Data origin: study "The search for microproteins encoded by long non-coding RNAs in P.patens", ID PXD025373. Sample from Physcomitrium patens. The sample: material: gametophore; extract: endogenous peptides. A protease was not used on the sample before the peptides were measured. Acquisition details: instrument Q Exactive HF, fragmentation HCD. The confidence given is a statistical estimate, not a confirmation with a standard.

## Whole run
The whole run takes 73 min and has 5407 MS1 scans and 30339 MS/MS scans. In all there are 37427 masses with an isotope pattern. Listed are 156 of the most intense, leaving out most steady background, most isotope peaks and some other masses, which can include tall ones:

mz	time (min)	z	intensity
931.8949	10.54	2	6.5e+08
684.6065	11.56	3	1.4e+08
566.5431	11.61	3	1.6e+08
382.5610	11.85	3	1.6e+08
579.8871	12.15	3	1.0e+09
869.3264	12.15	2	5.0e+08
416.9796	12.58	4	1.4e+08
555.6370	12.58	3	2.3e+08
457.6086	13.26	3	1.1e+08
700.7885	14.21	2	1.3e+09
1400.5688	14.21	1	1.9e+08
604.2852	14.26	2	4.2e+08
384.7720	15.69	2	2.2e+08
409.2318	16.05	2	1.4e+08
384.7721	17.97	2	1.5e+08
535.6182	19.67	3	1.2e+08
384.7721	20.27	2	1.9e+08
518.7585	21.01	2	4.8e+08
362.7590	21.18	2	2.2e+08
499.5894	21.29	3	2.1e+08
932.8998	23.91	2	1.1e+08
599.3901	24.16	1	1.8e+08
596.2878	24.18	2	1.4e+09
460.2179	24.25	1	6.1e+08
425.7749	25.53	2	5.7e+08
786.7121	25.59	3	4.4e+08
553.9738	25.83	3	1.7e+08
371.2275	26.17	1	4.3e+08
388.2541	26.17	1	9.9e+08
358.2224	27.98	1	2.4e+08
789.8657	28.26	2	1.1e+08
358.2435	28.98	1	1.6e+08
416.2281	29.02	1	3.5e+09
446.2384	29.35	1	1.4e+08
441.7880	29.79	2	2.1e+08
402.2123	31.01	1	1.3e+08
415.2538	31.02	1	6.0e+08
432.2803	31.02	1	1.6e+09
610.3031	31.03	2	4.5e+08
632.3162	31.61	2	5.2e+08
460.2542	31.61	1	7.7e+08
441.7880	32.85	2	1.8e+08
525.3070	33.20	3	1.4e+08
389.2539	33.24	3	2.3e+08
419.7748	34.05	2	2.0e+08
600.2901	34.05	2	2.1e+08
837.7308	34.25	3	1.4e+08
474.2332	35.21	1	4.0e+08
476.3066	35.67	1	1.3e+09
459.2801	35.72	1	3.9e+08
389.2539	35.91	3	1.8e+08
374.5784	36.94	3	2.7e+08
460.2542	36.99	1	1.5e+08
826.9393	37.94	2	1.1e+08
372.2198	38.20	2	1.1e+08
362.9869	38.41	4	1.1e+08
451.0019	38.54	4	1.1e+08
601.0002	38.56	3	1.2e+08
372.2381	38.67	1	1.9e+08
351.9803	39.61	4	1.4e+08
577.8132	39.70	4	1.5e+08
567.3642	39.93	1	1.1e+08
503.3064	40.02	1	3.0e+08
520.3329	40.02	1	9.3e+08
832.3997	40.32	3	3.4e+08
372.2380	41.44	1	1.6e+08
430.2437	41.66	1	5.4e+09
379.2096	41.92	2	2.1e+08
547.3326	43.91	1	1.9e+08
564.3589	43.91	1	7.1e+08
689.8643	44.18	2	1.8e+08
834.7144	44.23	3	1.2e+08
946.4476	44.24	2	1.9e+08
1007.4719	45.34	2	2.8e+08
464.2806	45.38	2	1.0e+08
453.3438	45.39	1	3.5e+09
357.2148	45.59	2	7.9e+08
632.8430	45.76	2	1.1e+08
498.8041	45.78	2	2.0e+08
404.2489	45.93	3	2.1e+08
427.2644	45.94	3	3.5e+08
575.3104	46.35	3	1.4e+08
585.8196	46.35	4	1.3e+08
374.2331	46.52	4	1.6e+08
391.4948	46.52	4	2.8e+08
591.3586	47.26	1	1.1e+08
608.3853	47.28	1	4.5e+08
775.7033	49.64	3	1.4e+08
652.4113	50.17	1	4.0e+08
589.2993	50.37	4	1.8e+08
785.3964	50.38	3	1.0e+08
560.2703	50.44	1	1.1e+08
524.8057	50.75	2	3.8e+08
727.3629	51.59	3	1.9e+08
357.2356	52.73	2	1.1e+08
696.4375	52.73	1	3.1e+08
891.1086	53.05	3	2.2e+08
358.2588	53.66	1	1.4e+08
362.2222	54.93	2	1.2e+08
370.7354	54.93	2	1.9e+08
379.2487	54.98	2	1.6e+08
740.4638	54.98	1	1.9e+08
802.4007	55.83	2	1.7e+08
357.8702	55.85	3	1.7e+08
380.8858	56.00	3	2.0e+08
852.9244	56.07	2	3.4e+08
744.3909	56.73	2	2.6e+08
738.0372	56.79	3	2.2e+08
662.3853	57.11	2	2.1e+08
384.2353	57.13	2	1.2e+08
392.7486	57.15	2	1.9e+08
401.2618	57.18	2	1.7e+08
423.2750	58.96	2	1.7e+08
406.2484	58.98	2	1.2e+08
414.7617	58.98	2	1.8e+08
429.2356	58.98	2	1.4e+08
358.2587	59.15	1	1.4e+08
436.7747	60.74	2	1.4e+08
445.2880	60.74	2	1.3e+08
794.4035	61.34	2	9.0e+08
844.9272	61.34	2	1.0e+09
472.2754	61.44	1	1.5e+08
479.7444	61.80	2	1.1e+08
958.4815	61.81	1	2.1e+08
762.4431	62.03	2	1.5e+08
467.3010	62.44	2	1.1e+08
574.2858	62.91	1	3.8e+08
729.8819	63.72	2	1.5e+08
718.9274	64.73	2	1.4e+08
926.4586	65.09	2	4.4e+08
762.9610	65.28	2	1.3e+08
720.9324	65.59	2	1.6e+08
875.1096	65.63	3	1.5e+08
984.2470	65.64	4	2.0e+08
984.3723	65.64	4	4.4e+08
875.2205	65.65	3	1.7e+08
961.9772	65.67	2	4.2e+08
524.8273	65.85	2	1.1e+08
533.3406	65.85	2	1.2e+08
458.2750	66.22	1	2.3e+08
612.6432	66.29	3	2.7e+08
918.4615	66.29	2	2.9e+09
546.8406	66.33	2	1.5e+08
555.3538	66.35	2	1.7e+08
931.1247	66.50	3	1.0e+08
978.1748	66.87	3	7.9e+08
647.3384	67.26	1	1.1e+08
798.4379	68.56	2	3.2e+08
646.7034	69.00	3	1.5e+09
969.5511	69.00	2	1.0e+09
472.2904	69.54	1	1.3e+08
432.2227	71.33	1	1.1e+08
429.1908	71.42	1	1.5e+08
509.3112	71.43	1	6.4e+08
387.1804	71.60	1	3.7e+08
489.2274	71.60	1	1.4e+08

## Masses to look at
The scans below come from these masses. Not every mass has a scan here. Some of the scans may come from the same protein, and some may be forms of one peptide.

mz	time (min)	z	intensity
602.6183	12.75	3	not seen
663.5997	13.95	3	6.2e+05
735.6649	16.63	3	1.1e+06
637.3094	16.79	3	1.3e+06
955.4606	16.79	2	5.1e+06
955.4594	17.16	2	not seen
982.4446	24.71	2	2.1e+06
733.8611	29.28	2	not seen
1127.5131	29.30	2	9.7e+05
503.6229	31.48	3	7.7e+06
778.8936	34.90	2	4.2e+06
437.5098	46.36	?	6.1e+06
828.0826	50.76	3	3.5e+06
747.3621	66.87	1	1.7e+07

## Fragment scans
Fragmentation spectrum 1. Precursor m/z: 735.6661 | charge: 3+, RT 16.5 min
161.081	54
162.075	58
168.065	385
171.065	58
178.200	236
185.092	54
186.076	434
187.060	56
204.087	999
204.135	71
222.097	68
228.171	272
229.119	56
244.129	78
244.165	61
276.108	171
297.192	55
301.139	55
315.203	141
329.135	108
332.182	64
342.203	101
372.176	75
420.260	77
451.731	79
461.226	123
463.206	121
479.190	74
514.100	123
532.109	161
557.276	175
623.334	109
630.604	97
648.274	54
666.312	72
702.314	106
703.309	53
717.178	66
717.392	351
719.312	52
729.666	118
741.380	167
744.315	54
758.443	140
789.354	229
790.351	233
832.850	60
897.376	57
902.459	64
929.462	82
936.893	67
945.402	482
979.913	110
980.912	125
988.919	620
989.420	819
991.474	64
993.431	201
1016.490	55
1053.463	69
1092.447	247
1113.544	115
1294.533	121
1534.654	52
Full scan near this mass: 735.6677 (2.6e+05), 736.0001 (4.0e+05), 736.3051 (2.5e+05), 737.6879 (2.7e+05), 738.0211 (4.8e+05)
Identified fragments:
244.129: b2
244.165: y2
557.276: y11++
729.666: precursor-H2O+++
741.380: y7
744.315: b7
929.462: y9
1016.490: y10
1092.447: b11
1113.544: y11
Peptide: KDPNSSDSSSSPSTSPADDVPK
Confidence: 90%
Protein: Peptidase M50 domain-containing protein (LOC112295172, A0A2K1J1M8)

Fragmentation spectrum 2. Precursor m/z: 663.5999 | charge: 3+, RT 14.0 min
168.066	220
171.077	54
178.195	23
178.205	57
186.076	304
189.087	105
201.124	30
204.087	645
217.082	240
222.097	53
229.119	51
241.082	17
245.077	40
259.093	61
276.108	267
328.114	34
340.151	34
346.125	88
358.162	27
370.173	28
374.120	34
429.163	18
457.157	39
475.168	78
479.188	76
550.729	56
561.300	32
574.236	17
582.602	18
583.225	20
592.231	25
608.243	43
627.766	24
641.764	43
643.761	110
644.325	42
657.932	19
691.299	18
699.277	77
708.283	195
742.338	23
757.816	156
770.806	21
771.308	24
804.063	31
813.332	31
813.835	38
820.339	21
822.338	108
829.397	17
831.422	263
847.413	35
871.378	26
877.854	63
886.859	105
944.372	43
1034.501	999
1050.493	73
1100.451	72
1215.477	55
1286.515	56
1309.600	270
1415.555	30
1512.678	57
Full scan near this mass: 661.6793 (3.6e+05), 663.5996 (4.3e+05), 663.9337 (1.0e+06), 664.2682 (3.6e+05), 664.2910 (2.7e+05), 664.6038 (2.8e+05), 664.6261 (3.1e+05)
Identified fragments:
189.087: a2
217.082: b2
328.114: b3-H2O
340.151: int. EEV-H2O
346.125: b3
358.162: int. EEV
370.173: y3
374.120: int. DEE
457.157: b4-H2O
475.168: b4
550.729: y10++
574.236: b5
608.243: y11++
643.761: y12++
699.277: y13-H2O++
708.283: y13++
742.338: y6
757.816: y14++
813.332: y15-H2O++
813.835: y15-H2O++ M+1
822.338: y15++
871.378: y7
877.854: y16-H2O++
886.859: y16++
944.372: y17++
1100.451: y10
1215.477: y11
1286.515: y12
1415.555: y13
Peptide: TDEEVEADGGDEKEDHVD
Confidence: 99%
Protein: ACB domain-containing protein (LOC112288565, A0A2K1JTC9)

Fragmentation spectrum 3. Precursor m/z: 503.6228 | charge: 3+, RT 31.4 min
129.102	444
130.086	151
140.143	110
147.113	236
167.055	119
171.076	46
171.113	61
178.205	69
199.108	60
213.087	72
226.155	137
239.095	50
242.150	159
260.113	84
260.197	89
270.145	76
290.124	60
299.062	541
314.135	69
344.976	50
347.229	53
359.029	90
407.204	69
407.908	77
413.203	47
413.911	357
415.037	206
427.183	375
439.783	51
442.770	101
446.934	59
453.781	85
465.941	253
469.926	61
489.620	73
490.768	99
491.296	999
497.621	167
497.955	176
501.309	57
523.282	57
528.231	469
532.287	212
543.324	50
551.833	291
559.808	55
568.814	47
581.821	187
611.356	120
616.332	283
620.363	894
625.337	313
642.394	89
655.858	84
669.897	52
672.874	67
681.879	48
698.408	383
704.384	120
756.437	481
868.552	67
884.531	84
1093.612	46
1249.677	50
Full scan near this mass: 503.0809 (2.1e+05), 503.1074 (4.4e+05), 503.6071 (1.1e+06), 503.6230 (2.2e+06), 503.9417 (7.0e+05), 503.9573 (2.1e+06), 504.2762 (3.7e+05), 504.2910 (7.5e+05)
Identified fragments:
129.102: y1-H2O
130.086: y1-NH3
147.113: y1
171.076: b2
242.150: a3
260.197: y2
270.145: b3
347.229: y3
407.204: b4
413.911: y11+++
442.770: y8-H2O++
446.934: y12+++
465.941: y13+++
497.621: precursor-H2O+++
497.955: precursor-H2O+++ M+1
501.309: y9++
523.282: b10-H2O++
532.287: b10++
551.833: y10++
581.821: b11++
611.356: y11-H2O++
616.332: b12-H2O++
620.363: y11++
625.337: b12++
669.897: y12++
672.874: b13-H2O++
681.879: b13++
698.408: y13++
884.531: y8-H2O
1249.677: b12
Peptide: (ac)-AGVHTVRVSNVSLK
Confidence: 99%
Protein: RRM domain-containing protein (LOC112295177, A9RML4)
Apparently also in the isolation window: TPDVDPKNVRPTLG [z=3] - b2 199.108, b3 314.135, b4 413.203, b5 528.231, y5 543.324, y6 642.394, y7 756.437

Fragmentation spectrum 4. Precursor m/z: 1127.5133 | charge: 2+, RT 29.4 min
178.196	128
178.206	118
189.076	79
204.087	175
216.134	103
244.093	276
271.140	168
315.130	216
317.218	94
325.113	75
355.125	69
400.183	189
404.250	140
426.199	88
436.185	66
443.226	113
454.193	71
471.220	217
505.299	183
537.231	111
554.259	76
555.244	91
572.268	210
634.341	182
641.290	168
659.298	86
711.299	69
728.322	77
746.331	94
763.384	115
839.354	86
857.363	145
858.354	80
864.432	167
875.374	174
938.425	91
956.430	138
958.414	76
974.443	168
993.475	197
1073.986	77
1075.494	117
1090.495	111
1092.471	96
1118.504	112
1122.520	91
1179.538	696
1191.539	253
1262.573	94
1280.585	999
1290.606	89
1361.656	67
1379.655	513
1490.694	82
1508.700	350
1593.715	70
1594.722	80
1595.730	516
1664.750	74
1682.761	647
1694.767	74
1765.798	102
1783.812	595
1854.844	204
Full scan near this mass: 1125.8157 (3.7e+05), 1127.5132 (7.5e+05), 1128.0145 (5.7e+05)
Identified fragments:
216.134: int. SK
244.093: int. NE
271.140: b3
315.130: int. NEA
317.218: y3
400.183: b4
404.250: y4
443.226: a5
454.193: b5-NH3
471.220: b5
505.299: y5
554.259: b6-H2O
555.244: b6-NH3
572.268: b6
634.341: y6
641.290: b7-H2O
659.298: b7
728.322: b8-H2O
746.331: b8
763.384: y7
857.363: b9-H2O
858.354: b9-NH3
864.432: y8
875.374: b9
956.430: b10-H2O
974.443: b10
993.475: y9
1073.986: b21-H2O++
1075.494: b11
1090.495: y21-NH3++
1118.504: precursor-H2O++
1122.520: y10
1179.538: y11
1262.573: y12-H2O
1280.585: y12
1361.656: y13-H2O
1379.655: y13
1490.694: y14-H2O
1508.700: y14
1595.730: y15
1664.750: y16-H2O
1682.761: y16
1765.798: y17-H2O
1783.812: y17
1854.844: y18
Peptide: GVNEATSSEVTGEETEETSKVA
Confidence: 99%
Protein: RanBD1 domain-containing protein (LOC112280360, A0A2K1KUM8)

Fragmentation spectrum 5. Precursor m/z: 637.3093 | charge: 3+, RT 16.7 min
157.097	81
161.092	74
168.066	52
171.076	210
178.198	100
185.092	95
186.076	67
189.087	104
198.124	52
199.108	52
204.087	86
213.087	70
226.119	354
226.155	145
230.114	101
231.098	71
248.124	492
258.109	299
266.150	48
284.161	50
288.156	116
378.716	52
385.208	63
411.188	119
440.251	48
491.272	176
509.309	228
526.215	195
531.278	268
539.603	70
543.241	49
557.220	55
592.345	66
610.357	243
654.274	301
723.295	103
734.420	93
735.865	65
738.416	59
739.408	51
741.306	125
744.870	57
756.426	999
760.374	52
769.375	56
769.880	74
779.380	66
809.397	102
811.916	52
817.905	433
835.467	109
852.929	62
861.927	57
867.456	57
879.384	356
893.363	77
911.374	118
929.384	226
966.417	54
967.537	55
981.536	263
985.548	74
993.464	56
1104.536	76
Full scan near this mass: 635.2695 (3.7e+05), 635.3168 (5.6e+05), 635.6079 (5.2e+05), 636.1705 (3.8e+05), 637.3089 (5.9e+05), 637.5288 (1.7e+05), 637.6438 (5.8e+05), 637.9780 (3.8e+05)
Identified fragments:
157.097: int. SP-CO
161.092: a2
171.076: b2-H2O
185.092: int. SP
189.087: b2
198.124: int. QP-CO
199.108: int. PT
226.119: int. QP
226.155: int. PK
230.114: y2-H2O
231.098: y2-NH3
248.124: y2
258.109: b3-H2O
266.150: int. PSV-H2O
284.161: int. PSV
288.156: int. SVT
378.716: y7++
385.208: int. PSVT
411.188: int. PPTD
491.272: y9++
509.309: int. PKPSV
526.215: int. PPTDD
531.278: y5
557.220: int. PTDDQ
610.357: int. PKPSVT
654.274: int. PPTDDQ
738.416: y7-H2O
756.426: y7
760.374: y14-H2O++
769.375: y14++
769.880: y14++ M+1
809.397: y15-NH3++
817.905: y15++
867.456: y8-NH3
911.374: b9-H2O
929.384: b9
981.536: y9
Peptide: STSPPTDDQPQPKPSVTQ
Confidence: 90%
Protein: RRM domain-containing protein (LOC112295177, A9RML4)

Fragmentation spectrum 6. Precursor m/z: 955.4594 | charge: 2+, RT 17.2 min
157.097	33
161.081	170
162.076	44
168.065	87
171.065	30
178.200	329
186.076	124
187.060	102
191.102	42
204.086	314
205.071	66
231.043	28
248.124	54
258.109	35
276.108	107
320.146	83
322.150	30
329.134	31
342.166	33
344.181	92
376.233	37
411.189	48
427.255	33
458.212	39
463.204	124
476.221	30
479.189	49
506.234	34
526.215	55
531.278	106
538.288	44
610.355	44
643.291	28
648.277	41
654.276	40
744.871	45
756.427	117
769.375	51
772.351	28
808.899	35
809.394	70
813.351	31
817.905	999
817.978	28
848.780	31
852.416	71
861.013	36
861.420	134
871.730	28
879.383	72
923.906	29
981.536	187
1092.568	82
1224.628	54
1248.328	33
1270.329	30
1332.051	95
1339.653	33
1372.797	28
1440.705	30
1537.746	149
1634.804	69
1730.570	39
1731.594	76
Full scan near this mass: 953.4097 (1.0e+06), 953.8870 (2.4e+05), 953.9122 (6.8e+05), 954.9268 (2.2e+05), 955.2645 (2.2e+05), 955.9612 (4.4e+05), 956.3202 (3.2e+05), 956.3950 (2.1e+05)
Same neutral mass as scan 5, at another charge. The peaks in common include that scan's y2, y5, y7, y9, y14++ and y15++.
Identified fragments:
248.124: y2
258.109: b3-H2O
411.189: int. PPTD
526.215: int. PPTDD
531.278: y5
610.355: int. PKPSVT
654.276: int. PPTDDQ
756.427: y7
769.375: y14++
808.899: y15-H2O++
809.394: y15-NH3++
817.905: y15++
852.416: y16-H2O++
861.420: y16++
981.536: y9
1092.568: y10-NH3
1224.628: y11
1339.653: y12
1440.705: y13
1537.746: y14
1634.804: y15
Peptide: STSPPTDDQPQPKPSVTQ
Confidence: 99%
Protein: RRM domain-containing protein (LOC112295177, A9RML4)

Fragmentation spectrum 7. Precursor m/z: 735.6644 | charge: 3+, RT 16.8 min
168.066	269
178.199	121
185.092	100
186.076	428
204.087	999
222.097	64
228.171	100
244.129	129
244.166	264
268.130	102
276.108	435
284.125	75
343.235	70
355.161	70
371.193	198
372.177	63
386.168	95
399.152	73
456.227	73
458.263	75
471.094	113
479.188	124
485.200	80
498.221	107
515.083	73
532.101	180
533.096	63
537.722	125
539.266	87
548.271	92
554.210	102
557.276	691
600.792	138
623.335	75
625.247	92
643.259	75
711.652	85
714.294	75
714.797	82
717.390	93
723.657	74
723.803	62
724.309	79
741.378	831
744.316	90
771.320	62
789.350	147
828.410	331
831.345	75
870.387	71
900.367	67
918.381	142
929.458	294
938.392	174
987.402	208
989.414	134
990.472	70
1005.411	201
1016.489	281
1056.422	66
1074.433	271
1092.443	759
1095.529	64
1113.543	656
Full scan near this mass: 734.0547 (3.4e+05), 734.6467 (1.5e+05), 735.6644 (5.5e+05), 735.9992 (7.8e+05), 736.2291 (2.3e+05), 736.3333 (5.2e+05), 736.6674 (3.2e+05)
The same precursor as scan 1 and at about the same time. The peaks in common include that scan's b7, b11, y2, y7, y9, y10, y11 and y11++.
Identified fragments:
185.092: int. SP
244.129: b2
244.166: y2
284.125: int. PAD
343.235: y3
371.193: y7++
386.168: int. PNSS
399.152: int. PADD
456.227: y9-H2O++
458.263: y4
498.221: int. PADDV
537.722: b11-H2O++
548.271: y11-H2O++
557.276: y11++
600.792: y12++
723.803: b15-H2O++
724.309: b15-H2O++ M+1
741.378: y7
744.316: b7
828.410: y8
831.345: b8
900.367: b9-H2O
918.381: b9
929.458: y9
987.402: b10-H2O
1005.411: b10
1016.489: y10
1074.433: b11-H2O
1092.443: b11
1095.529: y11-H2O
1113.543: y11
Peptide: KDPNSSDSSSSPSTSPADDVPK
Confidence: 99%
Protein: Peptidase M50 domain-containing protein (LOC112295172, A0A2K1J1M8)

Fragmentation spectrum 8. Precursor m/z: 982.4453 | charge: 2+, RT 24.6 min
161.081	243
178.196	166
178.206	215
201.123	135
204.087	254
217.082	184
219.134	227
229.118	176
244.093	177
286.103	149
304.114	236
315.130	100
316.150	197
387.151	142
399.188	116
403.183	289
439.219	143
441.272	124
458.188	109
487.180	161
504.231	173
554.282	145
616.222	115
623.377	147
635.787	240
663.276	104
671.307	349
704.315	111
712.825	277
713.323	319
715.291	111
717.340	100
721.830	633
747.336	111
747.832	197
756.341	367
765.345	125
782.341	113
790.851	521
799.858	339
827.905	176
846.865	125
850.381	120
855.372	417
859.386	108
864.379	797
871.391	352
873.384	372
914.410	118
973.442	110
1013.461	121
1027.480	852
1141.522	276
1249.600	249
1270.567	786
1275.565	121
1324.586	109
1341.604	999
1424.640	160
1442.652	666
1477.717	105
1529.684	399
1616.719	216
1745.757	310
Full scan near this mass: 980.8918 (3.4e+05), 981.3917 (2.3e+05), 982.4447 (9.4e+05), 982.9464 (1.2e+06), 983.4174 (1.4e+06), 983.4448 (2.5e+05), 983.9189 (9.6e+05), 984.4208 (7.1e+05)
Identified fragments:
201.123: y2-H2O
217.082: int. SE
219.134: y2
229.118: int. EV
244.093: b3
286.103: int. SSE-H2O
304.114: int. SSE
315.130: int. NEA
316.150: int. SEV
403.183: int. SSEV
487.180: b5
504.231: y5-H2O
616.222: b6
635.787: b12++
671.307: b13++
712.825: b14-H2O++
713.323: b14-NH3++
715.291: b7
721.830: b14++
756.341: b15-H2O++
765.345: b15++
799.858: b16-H2O++
864.379: b17-H2O++
871.391: b8
873.384: b17++
914.410: b18-NH3++
973.442: precursor-H2O++
1027.480: b10
1141.522: b11
1249.600: y12
1270.567: b12
1324.586: b13-NH3
1341.604: b13
1424.640: b14-H2O
1442.652: b14
1477.717: y14
1529.684: b15
1616.719: b16
1745.757: b17
Peptide: AGDNEEVRGVNEATSSEVT
Confidence: 99%
Protein: RanBD1 domain-containing protein (LOC112280360, A0A2K1KUM8)

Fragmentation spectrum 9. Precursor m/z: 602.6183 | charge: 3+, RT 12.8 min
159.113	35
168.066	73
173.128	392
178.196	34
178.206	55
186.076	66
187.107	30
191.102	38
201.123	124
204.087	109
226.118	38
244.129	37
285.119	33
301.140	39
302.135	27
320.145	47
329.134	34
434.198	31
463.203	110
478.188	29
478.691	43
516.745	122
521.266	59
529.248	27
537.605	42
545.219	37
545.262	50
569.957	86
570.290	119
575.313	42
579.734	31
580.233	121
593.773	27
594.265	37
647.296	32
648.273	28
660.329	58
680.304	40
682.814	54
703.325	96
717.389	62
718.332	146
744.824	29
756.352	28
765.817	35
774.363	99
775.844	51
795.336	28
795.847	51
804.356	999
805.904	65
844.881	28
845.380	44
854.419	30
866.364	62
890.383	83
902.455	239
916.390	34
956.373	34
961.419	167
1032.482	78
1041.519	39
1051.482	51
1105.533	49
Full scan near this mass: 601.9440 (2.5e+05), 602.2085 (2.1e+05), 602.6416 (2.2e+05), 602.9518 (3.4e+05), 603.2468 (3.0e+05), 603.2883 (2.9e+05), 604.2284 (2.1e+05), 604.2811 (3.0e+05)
Identified fragments:
302.135: y3-NH3
516.745: y9++
703.325: b7
756.352: b8-H2O
774.363: b8
844.881: b16++
845.380: b16++ M+1
1032.482: y9
Peptide: TKSEDAAAPEEKTESNV
Confidence: 60%
Protein: RanBD1 domain-containing protein (LOC112280360, A0A2K1KUM8), if the peptide is right

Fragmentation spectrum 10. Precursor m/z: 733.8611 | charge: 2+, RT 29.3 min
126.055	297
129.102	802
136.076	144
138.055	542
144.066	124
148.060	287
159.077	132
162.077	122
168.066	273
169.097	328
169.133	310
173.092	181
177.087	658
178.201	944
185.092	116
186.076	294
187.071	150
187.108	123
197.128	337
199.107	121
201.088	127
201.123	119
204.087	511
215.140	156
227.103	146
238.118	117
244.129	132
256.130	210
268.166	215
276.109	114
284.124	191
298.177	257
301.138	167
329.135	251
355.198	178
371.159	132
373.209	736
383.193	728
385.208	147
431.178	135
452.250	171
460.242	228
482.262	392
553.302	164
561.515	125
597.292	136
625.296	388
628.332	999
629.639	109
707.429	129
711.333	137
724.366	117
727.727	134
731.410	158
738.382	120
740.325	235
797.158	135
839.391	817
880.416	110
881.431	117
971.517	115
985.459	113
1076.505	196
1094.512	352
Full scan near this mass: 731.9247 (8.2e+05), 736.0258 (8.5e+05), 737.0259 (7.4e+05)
Identified fragments:
159.077: y2-H2O
177.087: y2
187.108: a2
238.118: int. PAS-H2O
256.130: int. PAS
268.166: int. PAV
284.124: int. DPA
298.177: int. PVT
355.198: y4-H2O
373.209: y4
383.193: b4
385.208: int. SPVT
452.250: int. PASPV
460.242: y5
482.262: b5
553.302: int. PASPVT
597.292: b6
628.332: y7
711.333: b8
738.382: y8-H2O
839.391: b9
985.459: y11
1076.505: b12-H2O
1094.512: b12
Peptide: VDPAVDGGQPASPVTG
Confidence: 99%
Protein: Vacuolar protein sorting-associated protein 11 homolog (LOC112277570, A0A2K1IDX1)

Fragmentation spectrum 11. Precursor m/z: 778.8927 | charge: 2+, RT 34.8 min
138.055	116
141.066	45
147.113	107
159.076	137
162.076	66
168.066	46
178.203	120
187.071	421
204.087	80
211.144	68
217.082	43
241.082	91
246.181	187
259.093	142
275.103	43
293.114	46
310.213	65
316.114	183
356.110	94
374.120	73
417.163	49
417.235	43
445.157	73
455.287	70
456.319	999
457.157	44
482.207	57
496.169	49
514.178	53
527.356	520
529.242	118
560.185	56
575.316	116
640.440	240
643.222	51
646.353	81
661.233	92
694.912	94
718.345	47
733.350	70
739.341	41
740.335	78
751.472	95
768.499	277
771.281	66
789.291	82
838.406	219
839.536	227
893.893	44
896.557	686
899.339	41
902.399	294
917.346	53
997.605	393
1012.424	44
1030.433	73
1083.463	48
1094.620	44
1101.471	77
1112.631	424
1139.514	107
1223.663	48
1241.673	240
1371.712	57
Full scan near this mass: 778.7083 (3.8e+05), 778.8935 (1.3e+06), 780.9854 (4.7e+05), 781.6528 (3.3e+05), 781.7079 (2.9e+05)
Identified fragments:
147.113: y1
159.076: a2
187.071: b2
211.144: int. PI
217.082: int. DT
241.082: int. EE-H2O
246.181: y2
259.093: int. EE
310.213: int. PIV
316.114: b3
356.110: int. EED-H2O
374.120: int. EED
417.163: a4
445.157: b4
456.319: y4
527.356: y5
560.185: b5
640.440: y6
643.222: b6-H2O
661.233: b6
751.472: y7-NH3
768.499: y7
771.281: b8-H2O
789.291: b8
839.536: y8
896.557: y9
899.339: b9-H2O
917.346: b9
997.605: y10
1012.424: b10-H2O
1030.433: b10
1083.463: b11-H2O
1094.620: y11-H2O
1101.471: b11
1112.631: y11
1223.663: y12-H2O
1241.673: y12
Peptide: GEEEDTGAQIAPIVK
Confidence: 99%
Protein: RanBD1 domain-containing protein (LOC112280360, A0A2K1KUM8)

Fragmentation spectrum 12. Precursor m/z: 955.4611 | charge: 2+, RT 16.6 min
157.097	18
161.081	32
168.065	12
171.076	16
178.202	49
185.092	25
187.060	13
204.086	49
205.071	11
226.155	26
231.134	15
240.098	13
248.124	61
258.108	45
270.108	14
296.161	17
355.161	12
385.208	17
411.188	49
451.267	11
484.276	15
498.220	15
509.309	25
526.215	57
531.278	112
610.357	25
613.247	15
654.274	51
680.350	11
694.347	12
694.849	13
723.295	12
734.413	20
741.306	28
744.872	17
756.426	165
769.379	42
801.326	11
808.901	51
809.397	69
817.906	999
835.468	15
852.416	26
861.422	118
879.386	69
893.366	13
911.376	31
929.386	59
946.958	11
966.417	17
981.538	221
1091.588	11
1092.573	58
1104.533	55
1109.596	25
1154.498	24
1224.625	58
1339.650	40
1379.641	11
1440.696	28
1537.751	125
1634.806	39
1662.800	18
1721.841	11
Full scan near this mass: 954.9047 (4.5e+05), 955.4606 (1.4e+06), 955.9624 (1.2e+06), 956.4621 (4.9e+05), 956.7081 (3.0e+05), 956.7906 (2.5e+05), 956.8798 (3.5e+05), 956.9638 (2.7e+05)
Same neutral mass as scan 5, at another charge and at about the same time. Shared peaks include that scan's b9, y2, y5, y7, y9, y14++ and y15++.
Identified fragments:
157.097: int. SP-CO
171.076: b2-H2O
185.092: int. SP
226.155: int. PK
248.124: y2
258.108: b3-H2O
296.161: int. PPT
355.161: b4-H2O
385.208: int. PSVT
411.188: int. PPTD
451.267: int. PQPK
509.309: int. PKPSV
526.215: int. PPTDD
531.278: y5
610.357: int. PKPSVT
654.274: int. PPTDDQ
756.426: y7
769.379: y14++
801.326: b8
808.901: y15-H2O++
809.397: y15-NH3++
817.906: y15++
852.416: y16-H2O++
861.422: y16++
911.376: b9-H2O
929.386: b9
981.538: y9
1091.588: y10-H2O
1092.573: y10-NH3
1109.596: y10
1154.498: b11
1224.625: y11
1339.650: y12
1379.641: b13
1440.696: y13
1537.751: y14
1634.806: y15
1662.800: b16
1721.841: y16
Peptide: STSPPTDDQPQPKPSVTQ
Confidence: 99%
Protein: RRM domain-containing protein (LOC112295177, A9RML4)

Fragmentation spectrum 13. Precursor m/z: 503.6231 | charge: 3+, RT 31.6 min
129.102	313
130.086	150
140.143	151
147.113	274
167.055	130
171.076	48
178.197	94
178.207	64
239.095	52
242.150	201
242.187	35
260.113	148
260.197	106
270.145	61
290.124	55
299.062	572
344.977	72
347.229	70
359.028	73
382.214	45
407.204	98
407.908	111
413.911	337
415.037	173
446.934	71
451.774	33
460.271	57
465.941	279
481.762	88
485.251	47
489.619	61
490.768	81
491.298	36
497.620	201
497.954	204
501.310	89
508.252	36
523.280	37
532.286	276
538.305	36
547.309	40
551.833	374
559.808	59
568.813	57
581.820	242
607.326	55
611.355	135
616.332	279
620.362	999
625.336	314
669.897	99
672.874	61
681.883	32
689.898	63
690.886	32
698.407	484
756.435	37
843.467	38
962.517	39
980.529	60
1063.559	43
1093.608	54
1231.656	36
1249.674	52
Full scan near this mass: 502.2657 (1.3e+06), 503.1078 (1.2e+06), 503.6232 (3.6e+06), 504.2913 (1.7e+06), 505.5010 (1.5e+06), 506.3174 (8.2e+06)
Same precursor as scan 3 and at about the same time. Recurring here: scan 3's y9++, y10++, y11++, y11+++, y12++, y12+++, y13++ and y13+++.
Identified fragments:
129.102: y1-H2O
130.086: y1-NH3
147.113: y1
171.076: b2
242.150: a3
242.187: y2-H2O
260.197: y2
270.145: b3
347.229: y3
382.214: b7++
407.204: b4
413.911: y11+++
446.934: y12+++
451.774: y8++
465.941: y13+++
497.620: precursor-H2O+++
497.954: precursor-H2O+++ M+1
501.310: y9++
508.252: b5
523.280: b10-H2O++
532.286: b10++
551.833: y10++
581.820: b11++
607.326: b6
611.355: y11-H2O++
616.332: b12-H2O++
620.362: y11++
625.336: b12++
669.897: y12++
672.874: b13-H2O++
681.883: b13++
689.898: y13-NH3++
698.407: y13++
1063.559: b10
1231.656: b12-H2O
1249.674: b12
Peptide: (ac)-AGVHTVRVSNVSLK
Confidence: 99%
Protein: RRM domain-containing protein (LOC112295177, A9RML4)

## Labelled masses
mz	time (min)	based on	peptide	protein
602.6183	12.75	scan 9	TKSEDAAAPEEKTESNV (uncertain)	RanBD1 domain-containing protein (A0A2K1KUM8), if the peptide is right
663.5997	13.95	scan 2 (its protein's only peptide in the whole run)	TDEEVEADGGDEKEDHVD	ACB domain-containing protein (A0A2K1JTC9) (rests on one peptide)
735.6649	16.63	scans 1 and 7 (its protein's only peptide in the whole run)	KDPNSSDSSSSPSTSPADDVPK	Peptidase M50 domain-containing protein (A0A2K1J1M8) (rests on one peptide)
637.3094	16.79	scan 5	STSPPTDDQPQPKPSVTQ	RRM domain-containing protein (A9RML4)
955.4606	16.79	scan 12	STSPPTDDQPQPKPSVTQ	RRM domain-containing protein (A9RML4)
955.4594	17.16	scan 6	STSPPTDDQPQPKPSVTQ	RRM domain-containing protein (A9RML4)
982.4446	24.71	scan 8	AGDNEEVRGVNEATSSEVT	RanBD1 domain-containing protein (A0A2K1KUM8)
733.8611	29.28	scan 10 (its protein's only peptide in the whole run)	VDPAVDGGQPASPVTG	Vacuolar protein sorting-associated protein 11 homolog (A0A2K1IDX1) (rests on one peptide)
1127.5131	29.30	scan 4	GVNEATSSEVTGEETEETSKVA	RanBD1 domain-containing protein (A0A2K1KUM8)
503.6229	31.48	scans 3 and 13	(ac)-AGVHTVRVSNVSLK	RRM domain-containing protein (A9RML4)
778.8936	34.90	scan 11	GEEEDTGAQIAPIVK	RanBD1 domain-containing protein (A0A2K1KUM8)
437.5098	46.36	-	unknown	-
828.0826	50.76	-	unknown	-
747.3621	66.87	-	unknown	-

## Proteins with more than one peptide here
- Scans 3, 5, 6, 12 and 13: 2 peptides of RRM domain-containing protein (LOC112295177, A9RML4). These scans cover residues 2-15 and 307-324 of its 324 residues.
- Scans 4, 8 and 11: 3 peptides of RanBD1 domain-containing protein (LOC112280360, A0A2K1KUM8). These scans cover residues 2-46 of its 214 residues. Scan 9 may belong here too.